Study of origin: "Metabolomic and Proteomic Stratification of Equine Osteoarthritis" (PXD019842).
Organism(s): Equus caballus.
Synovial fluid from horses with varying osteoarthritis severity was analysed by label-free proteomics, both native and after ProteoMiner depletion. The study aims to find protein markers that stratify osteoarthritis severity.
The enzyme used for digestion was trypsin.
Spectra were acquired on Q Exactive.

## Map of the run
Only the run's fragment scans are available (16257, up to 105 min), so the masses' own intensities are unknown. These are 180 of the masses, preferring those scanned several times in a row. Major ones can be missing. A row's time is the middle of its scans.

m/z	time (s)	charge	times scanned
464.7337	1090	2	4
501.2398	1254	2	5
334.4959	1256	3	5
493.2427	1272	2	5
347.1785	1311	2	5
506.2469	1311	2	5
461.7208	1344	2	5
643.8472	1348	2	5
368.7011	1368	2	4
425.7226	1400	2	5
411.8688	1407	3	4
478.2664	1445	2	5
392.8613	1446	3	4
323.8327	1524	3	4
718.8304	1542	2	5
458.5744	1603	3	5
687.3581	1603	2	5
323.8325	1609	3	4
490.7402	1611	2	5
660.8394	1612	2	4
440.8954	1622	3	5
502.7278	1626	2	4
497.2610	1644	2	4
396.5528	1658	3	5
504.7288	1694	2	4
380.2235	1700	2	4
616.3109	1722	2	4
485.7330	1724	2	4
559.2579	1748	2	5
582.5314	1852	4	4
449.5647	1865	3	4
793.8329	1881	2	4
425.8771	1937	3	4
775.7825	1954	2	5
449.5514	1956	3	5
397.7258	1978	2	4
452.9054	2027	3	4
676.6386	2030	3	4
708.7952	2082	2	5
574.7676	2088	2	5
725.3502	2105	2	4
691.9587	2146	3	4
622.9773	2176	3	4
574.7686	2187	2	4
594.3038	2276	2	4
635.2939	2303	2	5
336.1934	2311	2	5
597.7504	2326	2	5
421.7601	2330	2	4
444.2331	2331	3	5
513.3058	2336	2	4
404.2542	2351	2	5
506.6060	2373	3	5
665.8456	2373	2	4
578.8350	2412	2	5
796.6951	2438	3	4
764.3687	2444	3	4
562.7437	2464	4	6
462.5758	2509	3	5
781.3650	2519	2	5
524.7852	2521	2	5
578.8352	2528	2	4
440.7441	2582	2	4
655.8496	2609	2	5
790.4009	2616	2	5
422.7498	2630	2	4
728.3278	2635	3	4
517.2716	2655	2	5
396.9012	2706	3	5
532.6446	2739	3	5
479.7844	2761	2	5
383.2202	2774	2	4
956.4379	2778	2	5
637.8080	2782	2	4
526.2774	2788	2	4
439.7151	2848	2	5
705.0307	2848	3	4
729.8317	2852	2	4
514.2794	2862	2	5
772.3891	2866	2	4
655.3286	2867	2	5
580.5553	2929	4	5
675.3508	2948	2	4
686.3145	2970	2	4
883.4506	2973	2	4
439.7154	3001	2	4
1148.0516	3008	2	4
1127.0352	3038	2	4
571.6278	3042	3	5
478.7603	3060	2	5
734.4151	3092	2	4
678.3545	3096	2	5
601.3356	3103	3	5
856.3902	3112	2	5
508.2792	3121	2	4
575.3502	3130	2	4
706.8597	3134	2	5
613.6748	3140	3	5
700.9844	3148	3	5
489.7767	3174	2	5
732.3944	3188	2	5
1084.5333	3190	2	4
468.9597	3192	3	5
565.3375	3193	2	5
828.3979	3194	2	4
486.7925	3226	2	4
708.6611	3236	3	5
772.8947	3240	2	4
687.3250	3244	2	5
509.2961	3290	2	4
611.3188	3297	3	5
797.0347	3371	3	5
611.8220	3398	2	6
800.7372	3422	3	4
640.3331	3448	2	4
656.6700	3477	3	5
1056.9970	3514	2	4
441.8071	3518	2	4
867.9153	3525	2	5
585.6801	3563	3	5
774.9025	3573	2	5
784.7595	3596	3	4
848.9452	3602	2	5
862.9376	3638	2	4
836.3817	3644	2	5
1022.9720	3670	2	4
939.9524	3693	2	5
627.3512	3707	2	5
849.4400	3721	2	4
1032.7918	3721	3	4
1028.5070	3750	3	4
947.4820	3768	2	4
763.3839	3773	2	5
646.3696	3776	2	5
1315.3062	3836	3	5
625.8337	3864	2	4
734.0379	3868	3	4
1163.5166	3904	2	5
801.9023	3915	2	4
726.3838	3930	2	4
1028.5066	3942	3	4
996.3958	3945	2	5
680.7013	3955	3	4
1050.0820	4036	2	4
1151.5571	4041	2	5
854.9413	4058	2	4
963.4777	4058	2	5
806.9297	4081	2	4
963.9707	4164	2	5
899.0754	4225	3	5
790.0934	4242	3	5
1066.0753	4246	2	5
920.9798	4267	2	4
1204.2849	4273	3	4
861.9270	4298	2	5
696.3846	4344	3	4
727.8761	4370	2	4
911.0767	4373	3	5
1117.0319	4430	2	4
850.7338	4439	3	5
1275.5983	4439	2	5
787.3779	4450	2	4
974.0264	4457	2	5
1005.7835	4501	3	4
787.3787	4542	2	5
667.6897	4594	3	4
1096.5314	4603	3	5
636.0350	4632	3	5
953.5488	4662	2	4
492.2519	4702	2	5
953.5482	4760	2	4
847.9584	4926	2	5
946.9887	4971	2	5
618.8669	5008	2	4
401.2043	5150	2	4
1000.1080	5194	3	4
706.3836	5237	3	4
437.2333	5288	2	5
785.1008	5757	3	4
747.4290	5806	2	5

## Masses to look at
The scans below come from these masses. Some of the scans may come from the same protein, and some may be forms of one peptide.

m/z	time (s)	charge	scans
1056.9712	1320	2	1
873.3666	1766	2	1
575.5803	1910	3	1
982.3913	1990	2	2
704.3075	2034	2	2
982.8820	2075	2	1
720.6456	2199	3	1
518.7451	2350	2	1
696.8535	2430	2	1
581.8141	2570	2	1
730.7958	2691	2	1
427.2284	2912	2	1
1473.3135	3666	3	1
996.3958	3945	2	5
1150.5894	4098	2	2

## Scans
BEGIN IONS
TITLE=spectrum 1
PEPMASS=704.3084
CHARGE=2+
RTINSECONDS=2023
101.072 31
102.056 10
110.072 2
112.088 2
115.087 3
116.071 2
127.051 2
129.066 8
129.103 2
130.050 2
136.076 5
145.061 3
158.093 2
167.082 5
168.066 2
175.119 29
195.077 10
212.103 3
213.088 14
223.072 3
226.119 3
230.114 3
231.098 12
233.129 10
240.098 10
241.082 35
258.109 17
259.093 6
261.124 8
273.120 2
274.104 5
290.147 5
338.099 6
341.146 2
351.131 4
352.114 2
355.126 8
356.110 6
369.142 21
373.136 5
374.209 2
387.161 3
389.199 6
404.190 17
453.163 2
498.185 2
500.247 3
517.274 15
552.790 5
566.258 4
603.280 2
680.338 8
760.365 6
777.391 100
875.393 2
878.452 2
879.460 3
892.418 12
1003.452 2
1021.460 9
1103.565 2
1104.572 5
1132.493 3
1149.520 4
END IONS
Hits: {"EEQEDPYLNDR": 0.99}
Protein: Fibulin-1 (FBLN1, A0A3Q2GXX5)
Peak annotations:
immonium Q: 101.07
a1: 102.06
immonium R-NH3: 112.09
immonium Y: 136.08
y1-NH3: 158.09
y1: 175.12
internal DP: 213.09
internal EQ-CO: 230.11
a2: 231.10
internal PY-CO: 233.13
internal EQ-H2O: 240.10
b2-H2O: 241.08
internal EQ: 258.11
b2: 259.09
internal PY: 261.12
y2-NH3: 273.12
y2: 290.15
internal QED-H2O: 355.13
b3-H2O: 369.14
internal QED: 373.14
internal PYL: 374.21
y3-NH3: 387.16
y6++: 389.20
y3: 404.19
b4-H2O: 498.19
y4-NH3: 500.25
y4: 517.27
y9-H2O++: 566.26
internal PYLND: 603.28
y5: 680.34
y6-NH3: 760.37
y6: 777.39
y7-NH3: 875.39
y7: 892.42
y8-H2O: 1003.45
y8: 1021.46
y9-NH3: 1132.49
y9: 1149.52

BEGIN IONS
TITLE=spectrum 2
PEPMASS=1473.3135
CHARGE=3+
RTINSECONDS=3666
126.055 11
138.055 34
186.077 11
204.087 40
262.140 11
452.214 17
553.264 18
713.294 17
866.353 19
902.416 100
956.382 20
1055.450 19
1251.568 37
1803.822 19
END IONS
Hits: {"WEYC[+57.0215]NIPSC[+57.0215]TSSSVPTEITDASEPPEQTPVVQDC[+57.0215]YQDK": 0.60}
Protein: Plasminogen (PLG, A0A9L0SQ87), if the peptide is right
Peak annotations:
y2: 262.14
internal PPEQ: 452.21
y4: 553.26
y5: 713.29
b6: 866.35
y15++: 902.42
y7: 956.38
y8: 1055.45
y10: 1251.57
y15: 1803.82

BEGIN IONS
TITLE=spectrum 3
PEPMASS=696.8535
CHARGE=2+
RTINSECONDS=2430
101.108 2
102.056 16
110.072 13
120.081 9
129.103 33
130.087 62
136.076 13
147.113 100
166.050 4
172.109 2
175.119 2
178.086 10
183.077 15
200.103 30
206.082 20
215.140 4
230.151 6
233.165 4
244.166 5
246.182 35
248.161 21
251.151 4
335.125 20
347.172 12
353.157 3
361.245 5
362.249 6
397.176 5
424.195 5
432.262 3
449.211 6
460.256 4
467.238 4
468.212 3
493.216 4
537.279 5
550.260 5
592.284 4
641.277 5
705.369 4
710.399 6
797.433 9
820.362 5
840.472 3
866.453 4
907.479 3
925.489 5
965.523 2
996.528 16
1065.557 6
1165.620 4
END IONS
Hits: {"AQFILHSQAC[+47.9847]VK": 0.90}
Protein: Complement C3 (C3, A0A9L0RG95)
Peak annotations:
immonium K: 101.11
immonium H: 110.07
immonium F: 120.08
y1-H2O: 129.10
y1-NH3: 130.09
y1: 147.11
a2: 172.11
b2-NH3: 183.08
b2: 200.10
y2: 246.18
internal LH: 251.15
b3: 347.17
internal HSQ: 353.16
y3: 397.18
internal HSQA: 424.20
a4: 432.26
b4: 460.26
y4: 468.21
b6: 710.40
b7: 797.43
y7: 820.36
b8-H2O: 907.48
b8: 925.49
b9: 996.53

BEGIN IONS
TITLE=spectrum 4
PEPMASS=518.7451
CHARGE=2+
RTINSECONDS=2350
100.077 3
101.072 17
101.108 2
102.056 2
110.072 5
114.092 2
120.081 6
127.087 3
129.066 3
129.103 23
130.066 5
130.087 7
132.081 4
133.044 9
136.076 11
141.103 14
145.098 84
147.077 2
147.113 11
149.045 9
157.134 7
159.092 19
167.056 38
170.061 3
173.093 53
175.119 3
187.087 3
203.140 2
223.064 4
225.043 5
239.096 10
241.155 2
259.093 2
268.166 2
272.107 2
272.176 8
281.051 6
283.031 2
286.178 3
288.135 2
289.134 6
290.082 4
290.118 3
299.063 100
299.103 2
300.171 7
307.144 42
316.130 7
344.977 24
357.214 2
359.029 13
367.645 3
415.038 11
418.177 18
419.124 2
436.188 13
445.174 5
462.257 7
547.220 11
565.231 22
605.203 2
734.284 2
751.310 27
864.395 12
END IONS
Hits: not identified

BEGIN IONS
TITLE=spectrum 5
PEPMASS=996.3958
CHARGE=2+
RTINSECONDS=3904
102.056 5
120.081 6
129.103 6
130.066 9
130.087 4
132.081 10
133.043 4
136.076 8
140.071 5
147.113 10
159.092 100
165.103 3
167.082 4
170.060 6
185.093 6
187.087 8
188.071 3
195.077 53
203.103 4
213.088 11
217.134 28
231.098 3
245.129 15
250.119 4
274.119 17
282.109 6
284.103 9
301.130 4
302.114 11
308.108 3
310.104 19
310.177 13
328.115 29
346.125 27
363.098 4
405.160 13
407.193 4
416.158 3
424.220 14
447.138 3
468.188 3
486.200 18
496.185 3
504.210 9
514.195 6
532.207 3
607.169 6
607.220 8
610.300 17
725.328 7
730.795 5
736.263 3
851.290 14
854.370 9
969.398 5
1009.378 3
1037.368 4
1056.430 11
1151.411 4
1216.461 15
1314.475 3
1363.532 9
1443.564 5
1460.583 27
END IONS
Hits: {"ETDWPFC[+57.0215]SDEDWNYK": 0.99}
Protein: Fibrinogen alpha chain (FGA, A0A3Q2HTG2)
Peak annotations:
a1: 102.06
immonium F: 120.08
y1-H2O: 129.10
y1-NH3: 130.09
immonium C(cam): 133.04
immonium Y: 136.08
y1: 147.11
immonium W: 159.09
a2: 203.10
b2-H2O: 213.09
internal PF-CO: 217.13
b2: 231.10
internal PF: 245.13
internal DW-CO: 274.12
internal WN: 301.13
internal DW: 302.11
internal FC[+57.0215]: 308.11
y2: 310.18
b3-H2O: 328.12
b3: 346.13
internal C[+57.0215]SD: 363.10
internal PFC[+57.0215]: 405.16
y3-NH3: 407.19
internal DWN: 416.16
y3: 424.22
internal SDED: 447.14
a4: 504.21
b4-H2O: 514.20
b4: 532.21
internal PFC[+57.0215]SD: 607.22
y4: 610.30
y5: 725.33
y11++: 730.80
internal PFC[+57.0215]SDE: 736.26
y6: 854.37
y7: 969.40
y8: 1056.43
y9: 1216.46
y10: 1363.53
y11-NH3: 1443.56
y11: 1460.58

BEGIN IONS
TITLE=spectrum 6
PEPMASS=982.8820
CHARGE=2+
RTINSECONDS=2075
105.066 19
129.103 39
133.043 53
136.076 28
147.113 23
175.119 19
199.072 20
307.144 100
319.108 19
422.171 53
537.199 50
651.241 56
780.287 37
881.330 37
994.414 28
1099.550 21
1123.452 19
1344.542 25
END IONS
Hits: {"ESSC[+57.0215]GTGYELTENN[+0.9840]DC[+57.0215]K": 0.95}
Protein: Fibulin-1 (FBLN1, A0A3Q2GXX5)
Peak annotations:
y1-H2O: 129.10
immonium C(cam): 133.04
immonium Y: 136.08
y1: 147.11
b2-H2O: 199.07
y2: 307.14
internal C[+57.0215]GT: 319.11
y3: 422.17
y4: 537.20
y5: 651.24
y6: 780.29
y7: 881.33
y8: 994.41
y9: 1123.45

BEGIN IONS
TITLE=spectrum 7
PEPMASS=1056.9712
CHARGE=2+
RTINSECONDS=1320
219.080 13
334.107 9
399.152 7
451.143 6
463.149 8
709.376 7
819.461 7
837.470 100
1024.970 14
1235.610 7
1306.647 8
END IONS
Hits: {"M[+15.9949]ADEAGSEAGPEDPRGAHATK": 0.90}
Protein: Fibrinogen alpha chain (FGA, A0A3Q2HTG2)
Peak annotations:
b2: 219.08
b3: 334.11
b4-CH4SO: 399.15
b4: 463.15
y8-H2O: 819.46
y8: 837.47
parent-CH4SO++: 1024.97
y12: 1235.61
y13: 1306.65

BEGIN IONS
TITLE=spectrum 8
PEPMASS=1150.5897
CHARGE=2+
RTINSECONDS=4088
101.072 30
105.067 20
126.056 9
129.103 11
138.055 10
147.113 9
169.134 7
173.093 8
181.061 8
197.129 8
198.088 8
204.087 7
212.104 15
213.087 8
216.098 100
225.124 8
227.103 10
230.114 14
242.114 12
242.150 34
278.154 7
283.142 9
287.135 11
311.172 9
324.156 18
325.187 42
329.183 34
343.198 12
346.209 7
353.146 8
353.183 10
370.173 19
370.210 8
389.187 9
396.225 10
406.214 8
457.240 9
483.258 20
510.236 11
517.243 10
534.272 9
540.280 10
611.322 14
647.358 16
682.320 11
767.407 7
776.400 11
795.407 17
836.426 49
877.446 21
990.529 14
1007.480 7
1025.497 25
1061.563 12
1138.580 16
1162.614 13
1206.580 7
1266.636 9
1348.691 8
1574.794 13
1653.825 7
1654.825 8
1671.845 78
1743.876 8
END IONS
Hits: {"SQLQTAPPEWTALTEIQQMK": 0.99}
Protein: Fibrinogen alpha chain (FGA, A0A3Q2HTG2)
Peak annotations:
immonium Q: 101.07
y1-H2O: 129.10
y1: 147.11
internal TA: 173.09
b2-H2O: 198.09
internal QT-H2O: 212.10
b2: 216.10
internal PE: 227.10
internal QT: 230.11
internal QL: 242.15
y2: 278.15
b3-H2O: 311.17
internal PPE: 324.16
internal LQT-H2O: 325.19
b3: 329.18
internal LQT: 343.20
internal QLQ: 370.21
y3-NH3: 389.19
y3: 406.21
b4: 457.24
internal PPEW: 510.24
y4-NH3: 517.24
y4: 534.27
b5-H2O: 540.28
b6-H2O: 611.32
y5: 647.36
internal PPEWTA: 682.32
y6: 776.40
y14++: 836.43
y7: 877.45
y8: 990.53
y9: 1061.56
y10: 1162.61
y11: 1348.69
y13: 1574.79
b15: 1653.83
y14-NH3: 1654.83
y14: 1671.85

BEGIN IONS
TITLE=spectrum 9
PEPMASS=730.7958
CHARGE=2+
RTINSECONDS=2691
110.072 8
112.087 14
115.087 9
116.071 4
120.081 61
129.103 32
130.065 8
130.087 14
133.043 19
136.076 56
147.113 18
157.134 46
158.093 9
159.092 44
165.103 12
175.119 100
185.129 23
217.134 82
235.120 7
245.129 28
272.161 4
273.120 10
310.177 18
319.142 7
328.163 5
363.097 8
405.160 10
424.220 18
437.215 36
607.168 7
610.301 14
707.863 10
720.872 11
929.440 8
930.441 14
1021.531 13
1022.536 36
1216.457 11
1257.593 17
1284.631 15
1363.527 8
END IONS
Relative to scan 5, this peptide measures about 531.20 Da lighter. Shared peaks include that scan's y1, y2, y3, y4, y9 and y10.
Hits: {"PFC[+57.0215]SDEDWNYK": 0.99}
Protein: Fibrinogen alpha chain (FGA, A0A3Q2HTG2)
Peak annotations:
immonium F: 120.08
y1-H2O: 129.10
y1-NH3: 130.09
immonium C(cam): 133.04
immonium Y: 136.08
y1: 147.11
immonium W: 159.09
a2: 217.13
b2: 245.13
y2: 310.18
internal C[+57.0215]SD: 363.10
b3: 405.16
y3: 424.22
y4: 610.30
y9: 1216.46
y10: 1363.53

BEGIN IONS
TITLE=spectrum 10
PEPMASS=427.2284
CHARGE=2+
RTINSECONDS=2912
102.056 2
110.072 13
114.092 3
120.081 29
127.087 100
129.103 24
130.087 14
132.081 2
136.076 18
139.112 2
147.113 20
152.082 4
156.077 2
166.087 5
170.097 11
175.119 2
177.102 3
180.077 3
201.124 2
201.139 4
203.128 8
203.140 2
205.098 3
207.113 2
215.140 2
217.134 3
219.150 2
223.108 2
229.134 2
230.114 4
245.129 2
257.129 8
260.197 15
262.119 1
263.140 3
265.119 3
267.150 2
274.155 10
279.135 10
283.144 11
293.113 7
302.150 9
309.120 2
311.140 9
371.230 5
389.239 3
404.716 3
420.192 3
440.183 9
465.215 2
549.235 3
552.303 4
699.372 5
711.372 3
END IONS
Hits: {"[+26.0157]-FAGYIEK": 0.80, "[+26.0157]-FAGYEIK": 0.10}
These differ by one swap of neighbours.
Protein: a variant or close relative of Vimentin (VIM, F7B5C4), if the peptide is right
Peak annotations (top candidate):
immonium E: 102.06
immonium F: 120.08
y1-H2O: 129.10
y1-NH3: 130.09
immonium Y: 136.08
y1: 147.11
a2: 217.13
b2: 245.13
a3: 274.16
b3: 302.15
y3-H2O: 371.23
y3: 389.24
b4: 465.22
y4: 552.30

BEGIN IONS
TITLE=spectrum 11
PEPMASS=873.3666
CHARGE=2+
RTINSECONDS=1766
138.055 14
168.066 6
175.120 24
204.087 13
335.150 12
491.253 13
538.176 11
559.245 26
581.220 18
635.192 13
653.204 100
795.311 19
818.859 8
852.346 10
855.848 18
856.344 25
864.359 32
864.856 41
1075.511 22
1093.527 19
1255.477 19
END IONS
Hits: {"EEQEDPYLNDRC[+57.0215]R and a sodium ion in place of a proton (+21.982 Da), position not fixed by the fragments": 0.40}
Protein: Fibulin-1 (FBLN1, A0A3Q2GXX5), if the peptide is right
Peak annotations:
y1: 175.12
y2: 335.15
y3: 491.25
b4: 538.18
b5-H2O: 635.19
b5: 653.20
parent-H2O++: 864.36
parent-NH3++: 864.86
y8-H2O: 1075.51
y8: 1093.53
b10: 1255.48

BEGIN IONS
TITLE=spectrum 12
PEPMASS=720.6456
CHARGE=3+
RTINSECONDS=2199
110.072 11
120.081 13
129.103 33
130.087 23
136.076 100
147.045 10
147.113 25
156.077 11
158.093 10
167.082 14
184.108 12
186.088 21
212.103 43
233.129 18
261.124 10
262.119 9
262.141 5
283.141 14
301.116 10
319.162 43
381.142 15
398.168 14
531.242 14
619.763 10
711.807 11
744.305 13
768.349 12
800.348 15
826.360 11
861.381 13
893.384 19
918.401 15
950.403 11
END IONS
Hits: {"YPNADLTM[+15.9949]NYC[+57.0215]RNPDGDK": 0.90}
Protein: Plasminogen (PLG, A0A9L0SQ87)
Peak annotations:
y1-H2O: 129.10
y1-NH3: 130.09
immonium Y: 136.08
y1: 147.11
internal NA-CO: 158.09
internal PN-CO: 184.11
internal NA: 186.09
internal PN: 212.10
a2: 233.13
b2: 261.12
y2: 262.14
internal PNA: 283.14
internal NAD: 301.12
y3: 319.16
internal PNAD: 398.17
y5: 531.24
y10++: 619.76
y13-CH4SO++: 768.35
y13++: 800.35
y15-CH4SO++: 861.38
y15++: 893.38
y16-CH4SO++: 918.40
y16++: 950.40

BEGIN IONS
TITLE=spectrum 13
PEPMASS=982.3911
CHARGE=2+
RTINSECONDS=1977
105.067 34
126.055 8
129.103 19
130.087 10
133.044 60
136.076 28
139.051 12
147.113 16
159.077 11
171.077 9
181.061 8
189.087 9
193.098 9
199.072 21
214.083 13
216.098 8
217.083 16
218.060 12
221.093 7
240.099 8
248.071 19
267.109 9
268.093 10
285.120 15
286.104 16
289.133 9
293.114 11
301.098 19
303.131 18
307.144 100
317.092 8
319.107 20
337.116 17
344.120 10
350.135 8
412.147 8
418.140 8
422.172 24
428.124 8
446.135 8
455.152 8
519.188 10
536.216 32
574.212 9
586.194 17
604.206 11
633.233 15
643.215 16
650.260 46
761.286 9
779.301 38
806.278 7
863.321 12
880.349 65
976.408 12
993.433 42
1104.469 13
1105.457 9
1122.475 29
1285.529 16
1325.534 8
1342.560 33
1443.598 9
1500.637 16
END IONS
Compared with scan 6, this peptide measures about 0.98 Da lighter. The peaks in common include that scan's y1, y2 and y3. Shifted by that mass: scan 6's y4 to 536.22, y5 to 650.26, y6 to 779.30, y7 to 880.35, y8 to 993.43.
Hits: {"ESSC[+57.0215]GTGYELTENNDC[+57.0215]K": 0.99}
Protein: Fibulin-1 (FBLN1, A0A3Q2GXX5)
Peak annotations:
y1-H2O: 129.10
y1-NH3: 130.09
immonium C(cam): 133.04
immonium Y: 136.08
y1: 147.11
internal GT: 159.08
a2: 189.09
internal GY-CO: 193.10
b2-H2O: 199.07
internal GTG: 216.10
b2: 217.08
internal C[+57.0215]G: 218.06
internal GY: 221.09
internal SC[+57.0215]: 248.07
b3-H2O: 286.10
y2-H2O: 289.13
internal YE: 293.11
internal C[+57.0215]GT-H2O: 301.10
y2: 307.14
internal C[+57.0215]GT: 319.11
internal NND: 344.12
internal GYE: 350.14
y3: 422.17
b4-H2O: 446.14
y4-NH3: 519.19
y4: 536.22
b6-H2O: 604.21
y5-NH3: 633.23
y5: 650.26
y6-H2O: 761.29
y6: 779.30
y7-NH3: 863.32
y7: 880.35
y8-NH3: 976.41
y8: 993.43
y9-H2O: 1104.47
y9-NH3: 1105.46
y9: 1122.48
y10: 1285.53
y11-NH3: 1325.53
y11: 1342.56
y12: 1443.60
y13: 1500.64

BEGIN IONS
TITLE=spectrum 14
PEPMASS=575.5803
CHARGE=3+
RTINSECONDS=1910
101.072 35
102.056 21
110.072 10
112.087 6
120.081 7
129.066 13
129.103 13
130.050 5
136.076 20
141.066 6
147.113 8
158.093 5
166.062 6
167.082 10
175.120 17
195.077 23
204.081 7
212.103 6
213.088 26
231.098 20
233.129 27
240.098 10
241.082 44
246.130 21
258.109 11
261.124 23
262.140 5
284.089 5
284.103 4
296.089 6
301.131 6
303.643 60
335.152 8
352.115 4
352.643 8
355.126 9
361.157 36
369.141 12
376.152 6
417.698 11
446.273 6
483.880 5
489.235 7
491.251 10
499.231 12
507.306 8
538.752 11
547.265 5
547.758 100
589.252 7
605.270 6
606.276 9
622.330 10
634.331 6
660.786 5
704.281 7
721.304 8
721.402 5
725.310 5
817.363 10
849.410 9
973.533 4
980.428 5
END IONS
Relative to scan 1, this peptide measures about 317.12 Da heavier. Shared peaks include that scan's y1. Shifted by that mass, divided by the ion's charge: scan 1's y3 to 721.30 (y5 here), y6++ to 547.76 (y8++ here).
Hits: {"EEQEDPYLN[+0.9840]DRC[+57.0215]R": 0.99}
Protein: Fibulin-1 (FBLN1, A0A3Q2GXX5)
Peak annotations:
immonium Q: 101.07
a1: 102.06
immonium R-NH3: 112.09
immonium Y: 136.08
y1-NH3: 158.09
y1: 175.12
internal DP: 213.09
a2: 231.10
internal PY-CO: 233.13
internal EQ-H2O: 240.10
b2-H2O: 241.08
y3++: 246.13
internal EQ: 258.11
internal PY: 261.12
y4++: 303.64
y2: 335.15
y5-NH3++: 352.64
y5++: 361.16
b3-H2O: 369.14
internal DPY: 376.15
y6++: 417.70
internal DPYL: 489.24
y3: 491.25
y7++: 499.23
y8-H2O++: 538.75
y8++: 547.76
y4-NH3: 589.25
y9++: 605.27
y4: 606.28
y10-H2O++: 660.79
y5-NH3: 704.28
y5: 721.30
y11-NH3++: 725.31
y6-NH3: 817.36
y7-NH3: 980.43

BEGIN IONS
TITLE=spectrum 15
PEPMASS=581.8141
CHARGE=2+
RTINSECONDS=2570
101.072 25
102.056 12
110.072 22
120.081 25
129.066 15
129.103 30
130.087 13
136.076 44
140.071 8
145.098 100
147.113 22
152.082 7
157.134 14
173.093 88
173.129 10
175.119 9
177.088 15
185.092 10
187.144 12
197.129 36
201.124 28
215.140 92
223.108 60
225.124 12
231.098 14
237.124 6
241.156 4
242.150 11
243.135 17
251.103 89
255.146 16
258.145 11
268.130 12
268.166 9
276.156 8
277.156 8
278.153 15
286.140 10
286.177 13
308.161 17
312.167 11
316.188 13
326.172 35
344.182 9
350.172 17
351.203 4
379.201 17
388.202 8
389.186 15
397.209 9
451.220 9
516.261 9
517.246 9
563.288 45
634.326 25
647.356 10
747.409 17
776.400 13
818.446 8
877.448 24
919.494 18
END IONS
Against scan 8, this peptide measures about 1137.55 Da lighter. Recurring here: scan 8's y1, y2, y5, y6 and y7.
Hits: {"TALTEIQQMK": 0.98}
Protein: Fibrinogen alpha chain (FGA, A0A3Q2HTG2)
Peak annotations:
immonium Q: 101.07
immonium E: 102.06
y1-H2O: 129.10
y1-NH3: 130.09
a2: 145.10
y1: 147.11
b2: 173.09
b3-H2O: 268.17
y2: 278.15
b3: 286.18
y3-H2O: 388.20
y3-NH3: 389.19
y4-H2O: 516.26
y4-NH3: 517.25
y5: 647.36
y6: 776.40
y7: 877.45
Probable second peptide in the scan: EITALAPSTMK [z=2] - b2 243.14, b3 344.18, y3 379.20, y5 563.29, y6 634.33, y7 747.41, y8 818.45, y9 919.49

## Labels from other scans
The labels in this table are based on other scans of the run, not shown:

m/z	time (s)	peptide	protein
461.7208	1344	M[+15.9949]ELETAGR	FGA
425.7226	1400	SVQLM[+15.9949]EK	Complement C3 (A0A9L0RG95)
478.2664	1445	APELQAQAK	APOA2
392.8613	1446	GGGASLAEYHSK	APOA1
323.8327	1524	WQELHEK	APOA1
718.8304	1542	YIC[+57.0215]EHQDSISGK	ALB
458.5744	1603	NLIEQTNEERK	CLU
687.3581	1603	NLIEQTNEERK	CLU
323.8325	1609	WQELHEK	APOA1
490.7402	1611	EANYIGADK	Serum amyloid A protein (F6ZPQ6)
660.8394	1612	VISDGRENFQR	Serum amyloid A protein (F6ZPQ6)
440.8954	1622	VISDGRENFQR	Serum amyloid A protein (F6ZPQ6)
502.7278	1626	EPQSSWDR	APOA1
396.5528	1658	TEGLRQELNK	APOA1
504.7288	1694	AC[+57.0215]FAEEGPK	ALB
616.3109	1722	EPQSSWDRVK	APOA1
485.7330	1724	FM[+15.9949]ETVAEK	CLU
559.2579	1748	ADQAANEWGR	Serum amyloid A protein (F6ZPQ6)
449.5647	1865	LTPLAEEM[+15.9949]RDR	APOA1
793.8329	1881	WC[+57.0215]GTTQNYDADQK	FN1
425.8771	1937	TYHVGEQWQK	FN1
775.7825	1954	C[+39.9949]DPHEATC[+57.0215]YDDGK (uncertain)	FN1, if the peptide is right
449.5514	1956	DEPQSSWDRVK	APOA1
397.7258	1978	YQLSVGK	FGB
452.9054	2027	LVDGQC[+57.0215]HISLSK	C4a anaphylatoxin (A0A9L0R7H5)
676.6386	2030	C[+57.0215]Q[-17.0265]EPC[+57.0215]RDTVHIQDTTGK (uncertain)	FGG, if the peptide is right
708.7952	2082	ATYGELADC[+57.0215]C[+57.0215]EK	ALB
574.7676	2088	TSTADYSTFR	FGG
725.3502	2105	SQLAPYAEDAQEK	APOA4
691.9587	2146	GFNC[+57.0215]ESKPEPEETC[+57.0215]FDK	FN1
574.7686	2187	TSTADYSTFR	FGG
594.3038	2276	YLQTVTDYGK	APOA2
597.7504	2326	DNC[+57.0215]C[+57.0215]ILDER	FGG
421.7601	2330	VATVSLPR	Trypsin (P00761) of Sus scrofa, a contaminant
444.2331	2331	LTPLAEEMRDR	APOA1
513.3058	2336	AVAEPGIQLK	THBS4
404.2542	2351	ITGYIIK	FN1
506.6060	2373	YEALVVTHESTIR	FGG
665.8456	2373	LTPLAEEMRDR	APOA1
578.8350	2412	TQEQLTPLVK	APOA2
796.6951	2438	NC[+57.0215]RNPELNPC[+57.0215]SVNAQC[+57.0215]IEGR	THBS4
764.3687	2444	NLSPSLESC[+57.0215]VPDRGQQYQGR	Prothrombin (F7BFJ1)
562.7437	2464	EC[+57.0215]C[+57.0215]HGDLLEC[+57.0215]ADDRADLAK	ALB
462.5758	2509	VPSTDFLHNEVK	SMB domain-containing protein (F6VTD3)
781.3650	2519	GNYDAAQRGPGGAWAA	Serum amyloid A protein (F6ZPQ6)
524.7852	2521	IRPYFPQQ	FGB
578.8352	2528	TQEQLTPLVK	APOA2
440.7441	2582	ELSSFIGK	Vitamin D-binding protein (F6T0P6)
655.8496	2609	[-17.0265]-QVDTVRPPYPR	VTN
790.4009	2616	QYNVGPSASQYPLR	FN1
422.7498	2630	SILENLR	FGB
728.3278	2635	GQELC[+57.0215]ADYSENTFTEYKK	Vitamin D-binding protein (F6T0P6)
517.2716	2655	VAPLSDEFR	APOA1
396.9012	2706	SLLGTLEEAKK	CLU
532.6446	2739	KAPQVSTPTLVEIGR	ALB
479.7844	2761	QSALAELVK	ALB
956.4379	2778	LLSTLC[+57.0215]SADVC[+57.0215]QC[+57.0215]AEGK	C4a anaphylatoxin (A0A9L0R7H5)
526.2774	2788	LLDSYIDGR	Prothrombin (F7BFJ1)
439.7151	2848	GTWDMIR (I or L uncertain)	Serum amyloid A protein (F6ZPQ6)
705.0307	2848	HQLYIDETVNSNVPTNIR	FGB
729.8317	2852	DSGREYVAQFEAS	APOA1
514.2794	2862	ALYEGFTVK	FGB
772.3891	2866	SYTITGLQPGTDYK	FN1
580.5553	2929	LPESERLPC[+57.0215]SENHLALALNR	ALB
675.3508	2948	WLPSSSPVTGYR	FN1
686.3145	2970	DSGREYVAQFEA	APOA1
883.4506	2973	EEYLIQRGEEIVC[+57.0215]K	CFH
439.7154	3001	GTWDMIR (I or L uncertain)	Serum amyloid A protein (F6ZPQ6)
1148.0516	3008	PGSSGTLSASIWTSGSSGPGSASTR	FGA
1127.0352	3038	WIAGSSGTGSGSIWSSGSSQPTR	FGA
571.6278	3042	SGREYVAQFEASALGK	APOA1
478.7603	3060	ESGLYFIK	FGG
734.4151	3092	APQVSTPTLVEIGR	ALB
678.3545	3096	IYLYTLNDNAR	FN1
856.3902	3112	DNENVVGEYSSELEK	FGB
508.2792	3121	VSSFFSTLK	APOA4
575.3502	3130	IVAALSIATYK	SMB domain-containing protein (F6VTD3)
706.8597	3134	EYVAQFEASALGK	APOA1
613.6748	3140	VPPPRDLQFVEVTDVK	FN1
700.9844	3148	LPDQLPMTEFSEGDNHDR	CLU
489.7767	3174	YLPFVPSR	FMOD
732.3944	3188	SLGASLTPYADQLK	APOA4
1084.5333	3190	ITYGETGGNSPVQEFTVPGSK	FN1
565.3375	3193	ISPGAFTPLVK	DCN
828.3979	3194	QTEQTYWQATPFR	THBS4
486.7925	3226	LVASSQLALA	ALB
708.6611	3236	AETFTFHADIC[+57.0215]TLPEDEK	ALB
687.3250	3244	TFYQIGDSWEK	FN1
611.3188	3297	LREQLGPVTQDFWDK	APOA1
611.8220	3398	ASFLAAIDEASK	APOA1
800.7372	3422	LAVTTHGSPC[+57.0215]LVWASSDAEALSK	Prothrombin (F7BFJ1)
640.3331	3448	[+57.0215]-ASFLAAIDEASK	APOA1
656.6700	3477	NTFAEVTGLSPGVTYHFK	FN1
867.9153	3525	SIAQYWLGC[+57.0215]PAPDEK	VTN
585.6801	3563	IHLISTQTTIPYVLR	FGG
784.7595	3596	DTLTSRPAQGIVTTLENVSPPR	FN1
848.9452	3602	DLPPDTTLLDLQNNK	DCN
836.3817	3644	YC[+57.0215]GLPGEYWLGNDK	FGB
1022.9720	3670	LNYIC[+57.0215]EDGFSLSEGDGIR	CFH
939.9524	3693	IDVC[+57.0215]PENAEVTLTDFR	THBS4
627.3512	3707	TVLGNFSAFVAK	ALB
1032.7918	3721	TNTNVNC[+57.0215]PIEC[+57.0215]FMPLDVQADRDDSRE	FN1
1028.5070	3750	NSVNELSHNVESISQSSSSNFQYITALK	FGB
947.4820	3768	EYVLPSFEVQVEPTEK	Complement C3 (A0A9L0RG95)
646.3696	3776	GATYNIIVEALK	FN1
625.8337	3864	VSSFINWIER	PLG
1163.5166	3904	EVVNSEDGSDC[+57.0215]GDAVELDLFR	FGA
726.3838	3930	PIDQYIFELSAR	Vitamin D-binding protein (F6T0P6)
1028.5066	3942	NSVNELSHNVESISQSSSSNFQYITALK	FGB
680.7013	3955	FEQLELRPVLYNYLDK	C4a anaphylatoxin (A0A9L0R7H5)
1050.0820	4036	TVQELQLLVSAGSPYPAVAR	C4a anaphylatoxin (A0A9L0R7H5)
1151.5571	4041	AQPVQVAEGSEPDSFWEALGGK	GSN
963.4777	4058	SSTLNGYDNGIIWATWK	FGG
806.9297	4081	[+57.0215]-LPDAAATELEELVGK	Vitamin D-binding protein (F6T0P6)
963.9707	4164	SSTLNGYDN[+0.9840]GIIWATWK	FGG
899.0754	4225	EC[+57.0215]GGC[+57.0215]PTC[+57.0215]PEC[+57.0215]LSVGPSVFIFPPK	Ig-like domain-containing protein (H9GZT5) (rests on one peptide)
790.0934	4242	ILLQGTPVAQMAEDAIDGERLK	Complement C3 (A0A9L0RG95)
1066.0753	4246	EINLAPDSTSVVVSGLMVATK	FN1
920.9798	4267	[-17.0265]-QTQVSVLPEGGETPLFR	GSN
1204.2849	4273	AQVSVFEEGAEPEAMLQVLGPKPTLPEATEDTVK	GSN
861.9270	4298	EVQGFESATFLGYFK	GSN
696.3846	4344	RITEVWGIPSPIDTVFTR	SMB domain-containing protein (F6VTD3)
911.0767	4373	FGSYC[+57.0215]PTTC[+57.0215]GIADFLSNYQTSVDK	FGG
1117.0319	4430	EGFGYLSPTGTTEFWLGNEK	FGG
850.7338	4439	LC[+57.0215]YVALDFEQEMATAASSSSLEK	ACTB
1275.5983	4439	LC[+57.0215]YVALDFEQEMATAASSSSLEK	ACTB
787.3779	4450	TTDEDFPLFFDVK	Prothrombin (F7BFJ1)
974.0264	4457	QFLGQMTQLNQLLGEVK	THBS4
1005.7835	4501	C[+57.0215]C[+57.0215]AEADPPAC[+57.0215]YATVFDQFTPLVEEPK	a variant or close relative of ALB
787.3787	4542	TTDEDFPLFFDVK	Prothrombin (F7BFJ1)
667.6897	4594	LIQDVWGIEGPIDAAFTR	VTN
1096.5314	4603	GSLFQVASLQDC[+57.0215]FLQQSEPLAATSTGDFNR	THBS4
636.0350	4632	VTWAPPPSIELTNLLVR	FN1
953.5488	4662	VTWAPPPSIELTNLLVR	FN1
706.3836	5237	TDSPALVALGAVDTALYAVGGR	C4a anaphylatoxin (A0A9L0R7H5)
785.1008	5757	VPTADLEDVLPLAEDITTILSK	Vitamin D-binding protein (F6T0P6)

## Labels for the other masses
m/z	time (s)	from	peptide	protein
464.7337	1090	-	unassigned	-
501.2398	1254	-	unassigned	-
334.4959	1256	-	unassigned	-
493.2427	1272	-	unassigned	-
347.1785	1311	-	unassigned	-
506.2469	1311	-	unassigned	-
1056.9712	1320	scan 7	M[+15.9949]ADEAGSEAGPEDPRGAHATK	FGA
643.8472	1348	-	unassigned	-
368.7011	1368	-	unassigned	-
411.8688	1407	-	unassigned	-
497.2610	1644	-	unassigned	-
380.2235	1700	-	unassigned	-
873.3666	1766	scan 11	EEQEDPYLNDRC[+57.0215]R with a sodium ion in place of a proton (+21.982 Da) (unlocalised) (only a guess)	FBLN1, if the peptide is right
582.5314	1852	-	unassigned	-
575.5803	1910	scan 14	EEQEDPYLN[+0.9840]DRC[+57.0215]R	FBLN1
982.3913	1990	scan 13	ESSC[+57.0215]GTGYELTENNDC[+57.0215]K	FBLN1
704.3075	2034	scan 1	EEQEDPYLNDR	FBLN1
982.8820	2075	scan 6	ESSC[+57.0215]GTGYELTENN[+0.9840]DC[+57.0215]K	FBLN1
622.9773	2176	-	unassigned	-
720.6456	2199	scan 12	YPNADLTM[+15.9949]NYC[+57.0215]RNPDGDK	PLG
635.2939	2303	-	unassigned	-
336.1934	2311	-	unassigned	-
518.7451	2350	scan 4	unassigned	-
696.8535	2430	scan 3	AQFILHSQAC[+47.9847]VK	Complement C3 (A0A9L0RG95)
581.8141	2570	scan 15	TALTEIQQMK	FGA
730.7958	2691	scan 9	PFC[+57.0215]SDEDWNYK	FGA
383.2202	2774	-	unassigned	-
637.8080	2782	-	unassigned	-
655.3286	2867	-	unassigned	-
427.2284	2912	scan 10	[+26.0157]-FAGYIEK (uncertain)	a variant or close relative of VIM, if the peptide is right
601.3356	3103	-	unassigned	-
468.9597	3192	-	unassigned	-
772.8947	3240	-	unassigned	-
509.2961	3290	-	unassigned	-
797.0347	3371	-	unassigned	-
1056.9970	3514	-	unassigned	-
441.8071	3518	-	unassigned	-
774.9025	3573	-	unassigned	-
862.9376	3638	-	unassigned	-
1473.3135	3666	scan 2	WEYC[+57.0215]NIPSC[+57.0215]TSSSVPTEITDASEPPEQTPVVQDC[+57.0215]YQDK (uncertain)	PLG, if the peptide is right
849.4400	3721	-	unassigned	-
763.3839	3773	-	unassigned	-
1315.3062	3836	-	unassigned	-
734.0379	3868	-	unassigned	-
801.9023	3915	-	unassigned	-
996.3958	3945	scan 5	ETDWPFC[+57.0215]SDEDWNYK	FGA
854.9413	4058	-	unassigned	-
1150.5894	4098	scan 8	SQLQTAPPEWTALTEIQQMK	FGA
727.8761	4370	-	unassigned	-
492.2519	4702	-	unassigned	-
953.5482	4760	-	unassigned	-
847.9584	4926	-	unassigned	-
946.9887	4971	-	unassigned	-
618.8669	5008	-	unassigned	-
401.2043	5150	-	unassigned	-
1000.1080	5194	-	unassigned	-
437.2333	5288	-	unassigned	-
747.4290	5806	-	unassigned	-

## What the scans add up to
- Scans 1, 6, 13 and 14: 3 peptides of Fibulin-1 (FBLN1, A0A3Q2GXX5). These scans cover residues 171-183 and 247-263 of its 705 residues. Scan 11 may belong here too.
- Scans 5, 7, 8, 9 and 15: 5 peptides of Fibrinogen alpha chain (FGA, A0A3Q2HTG2). These scans cover residues 46-60, 236-255 and 689-709 of its 733 residues.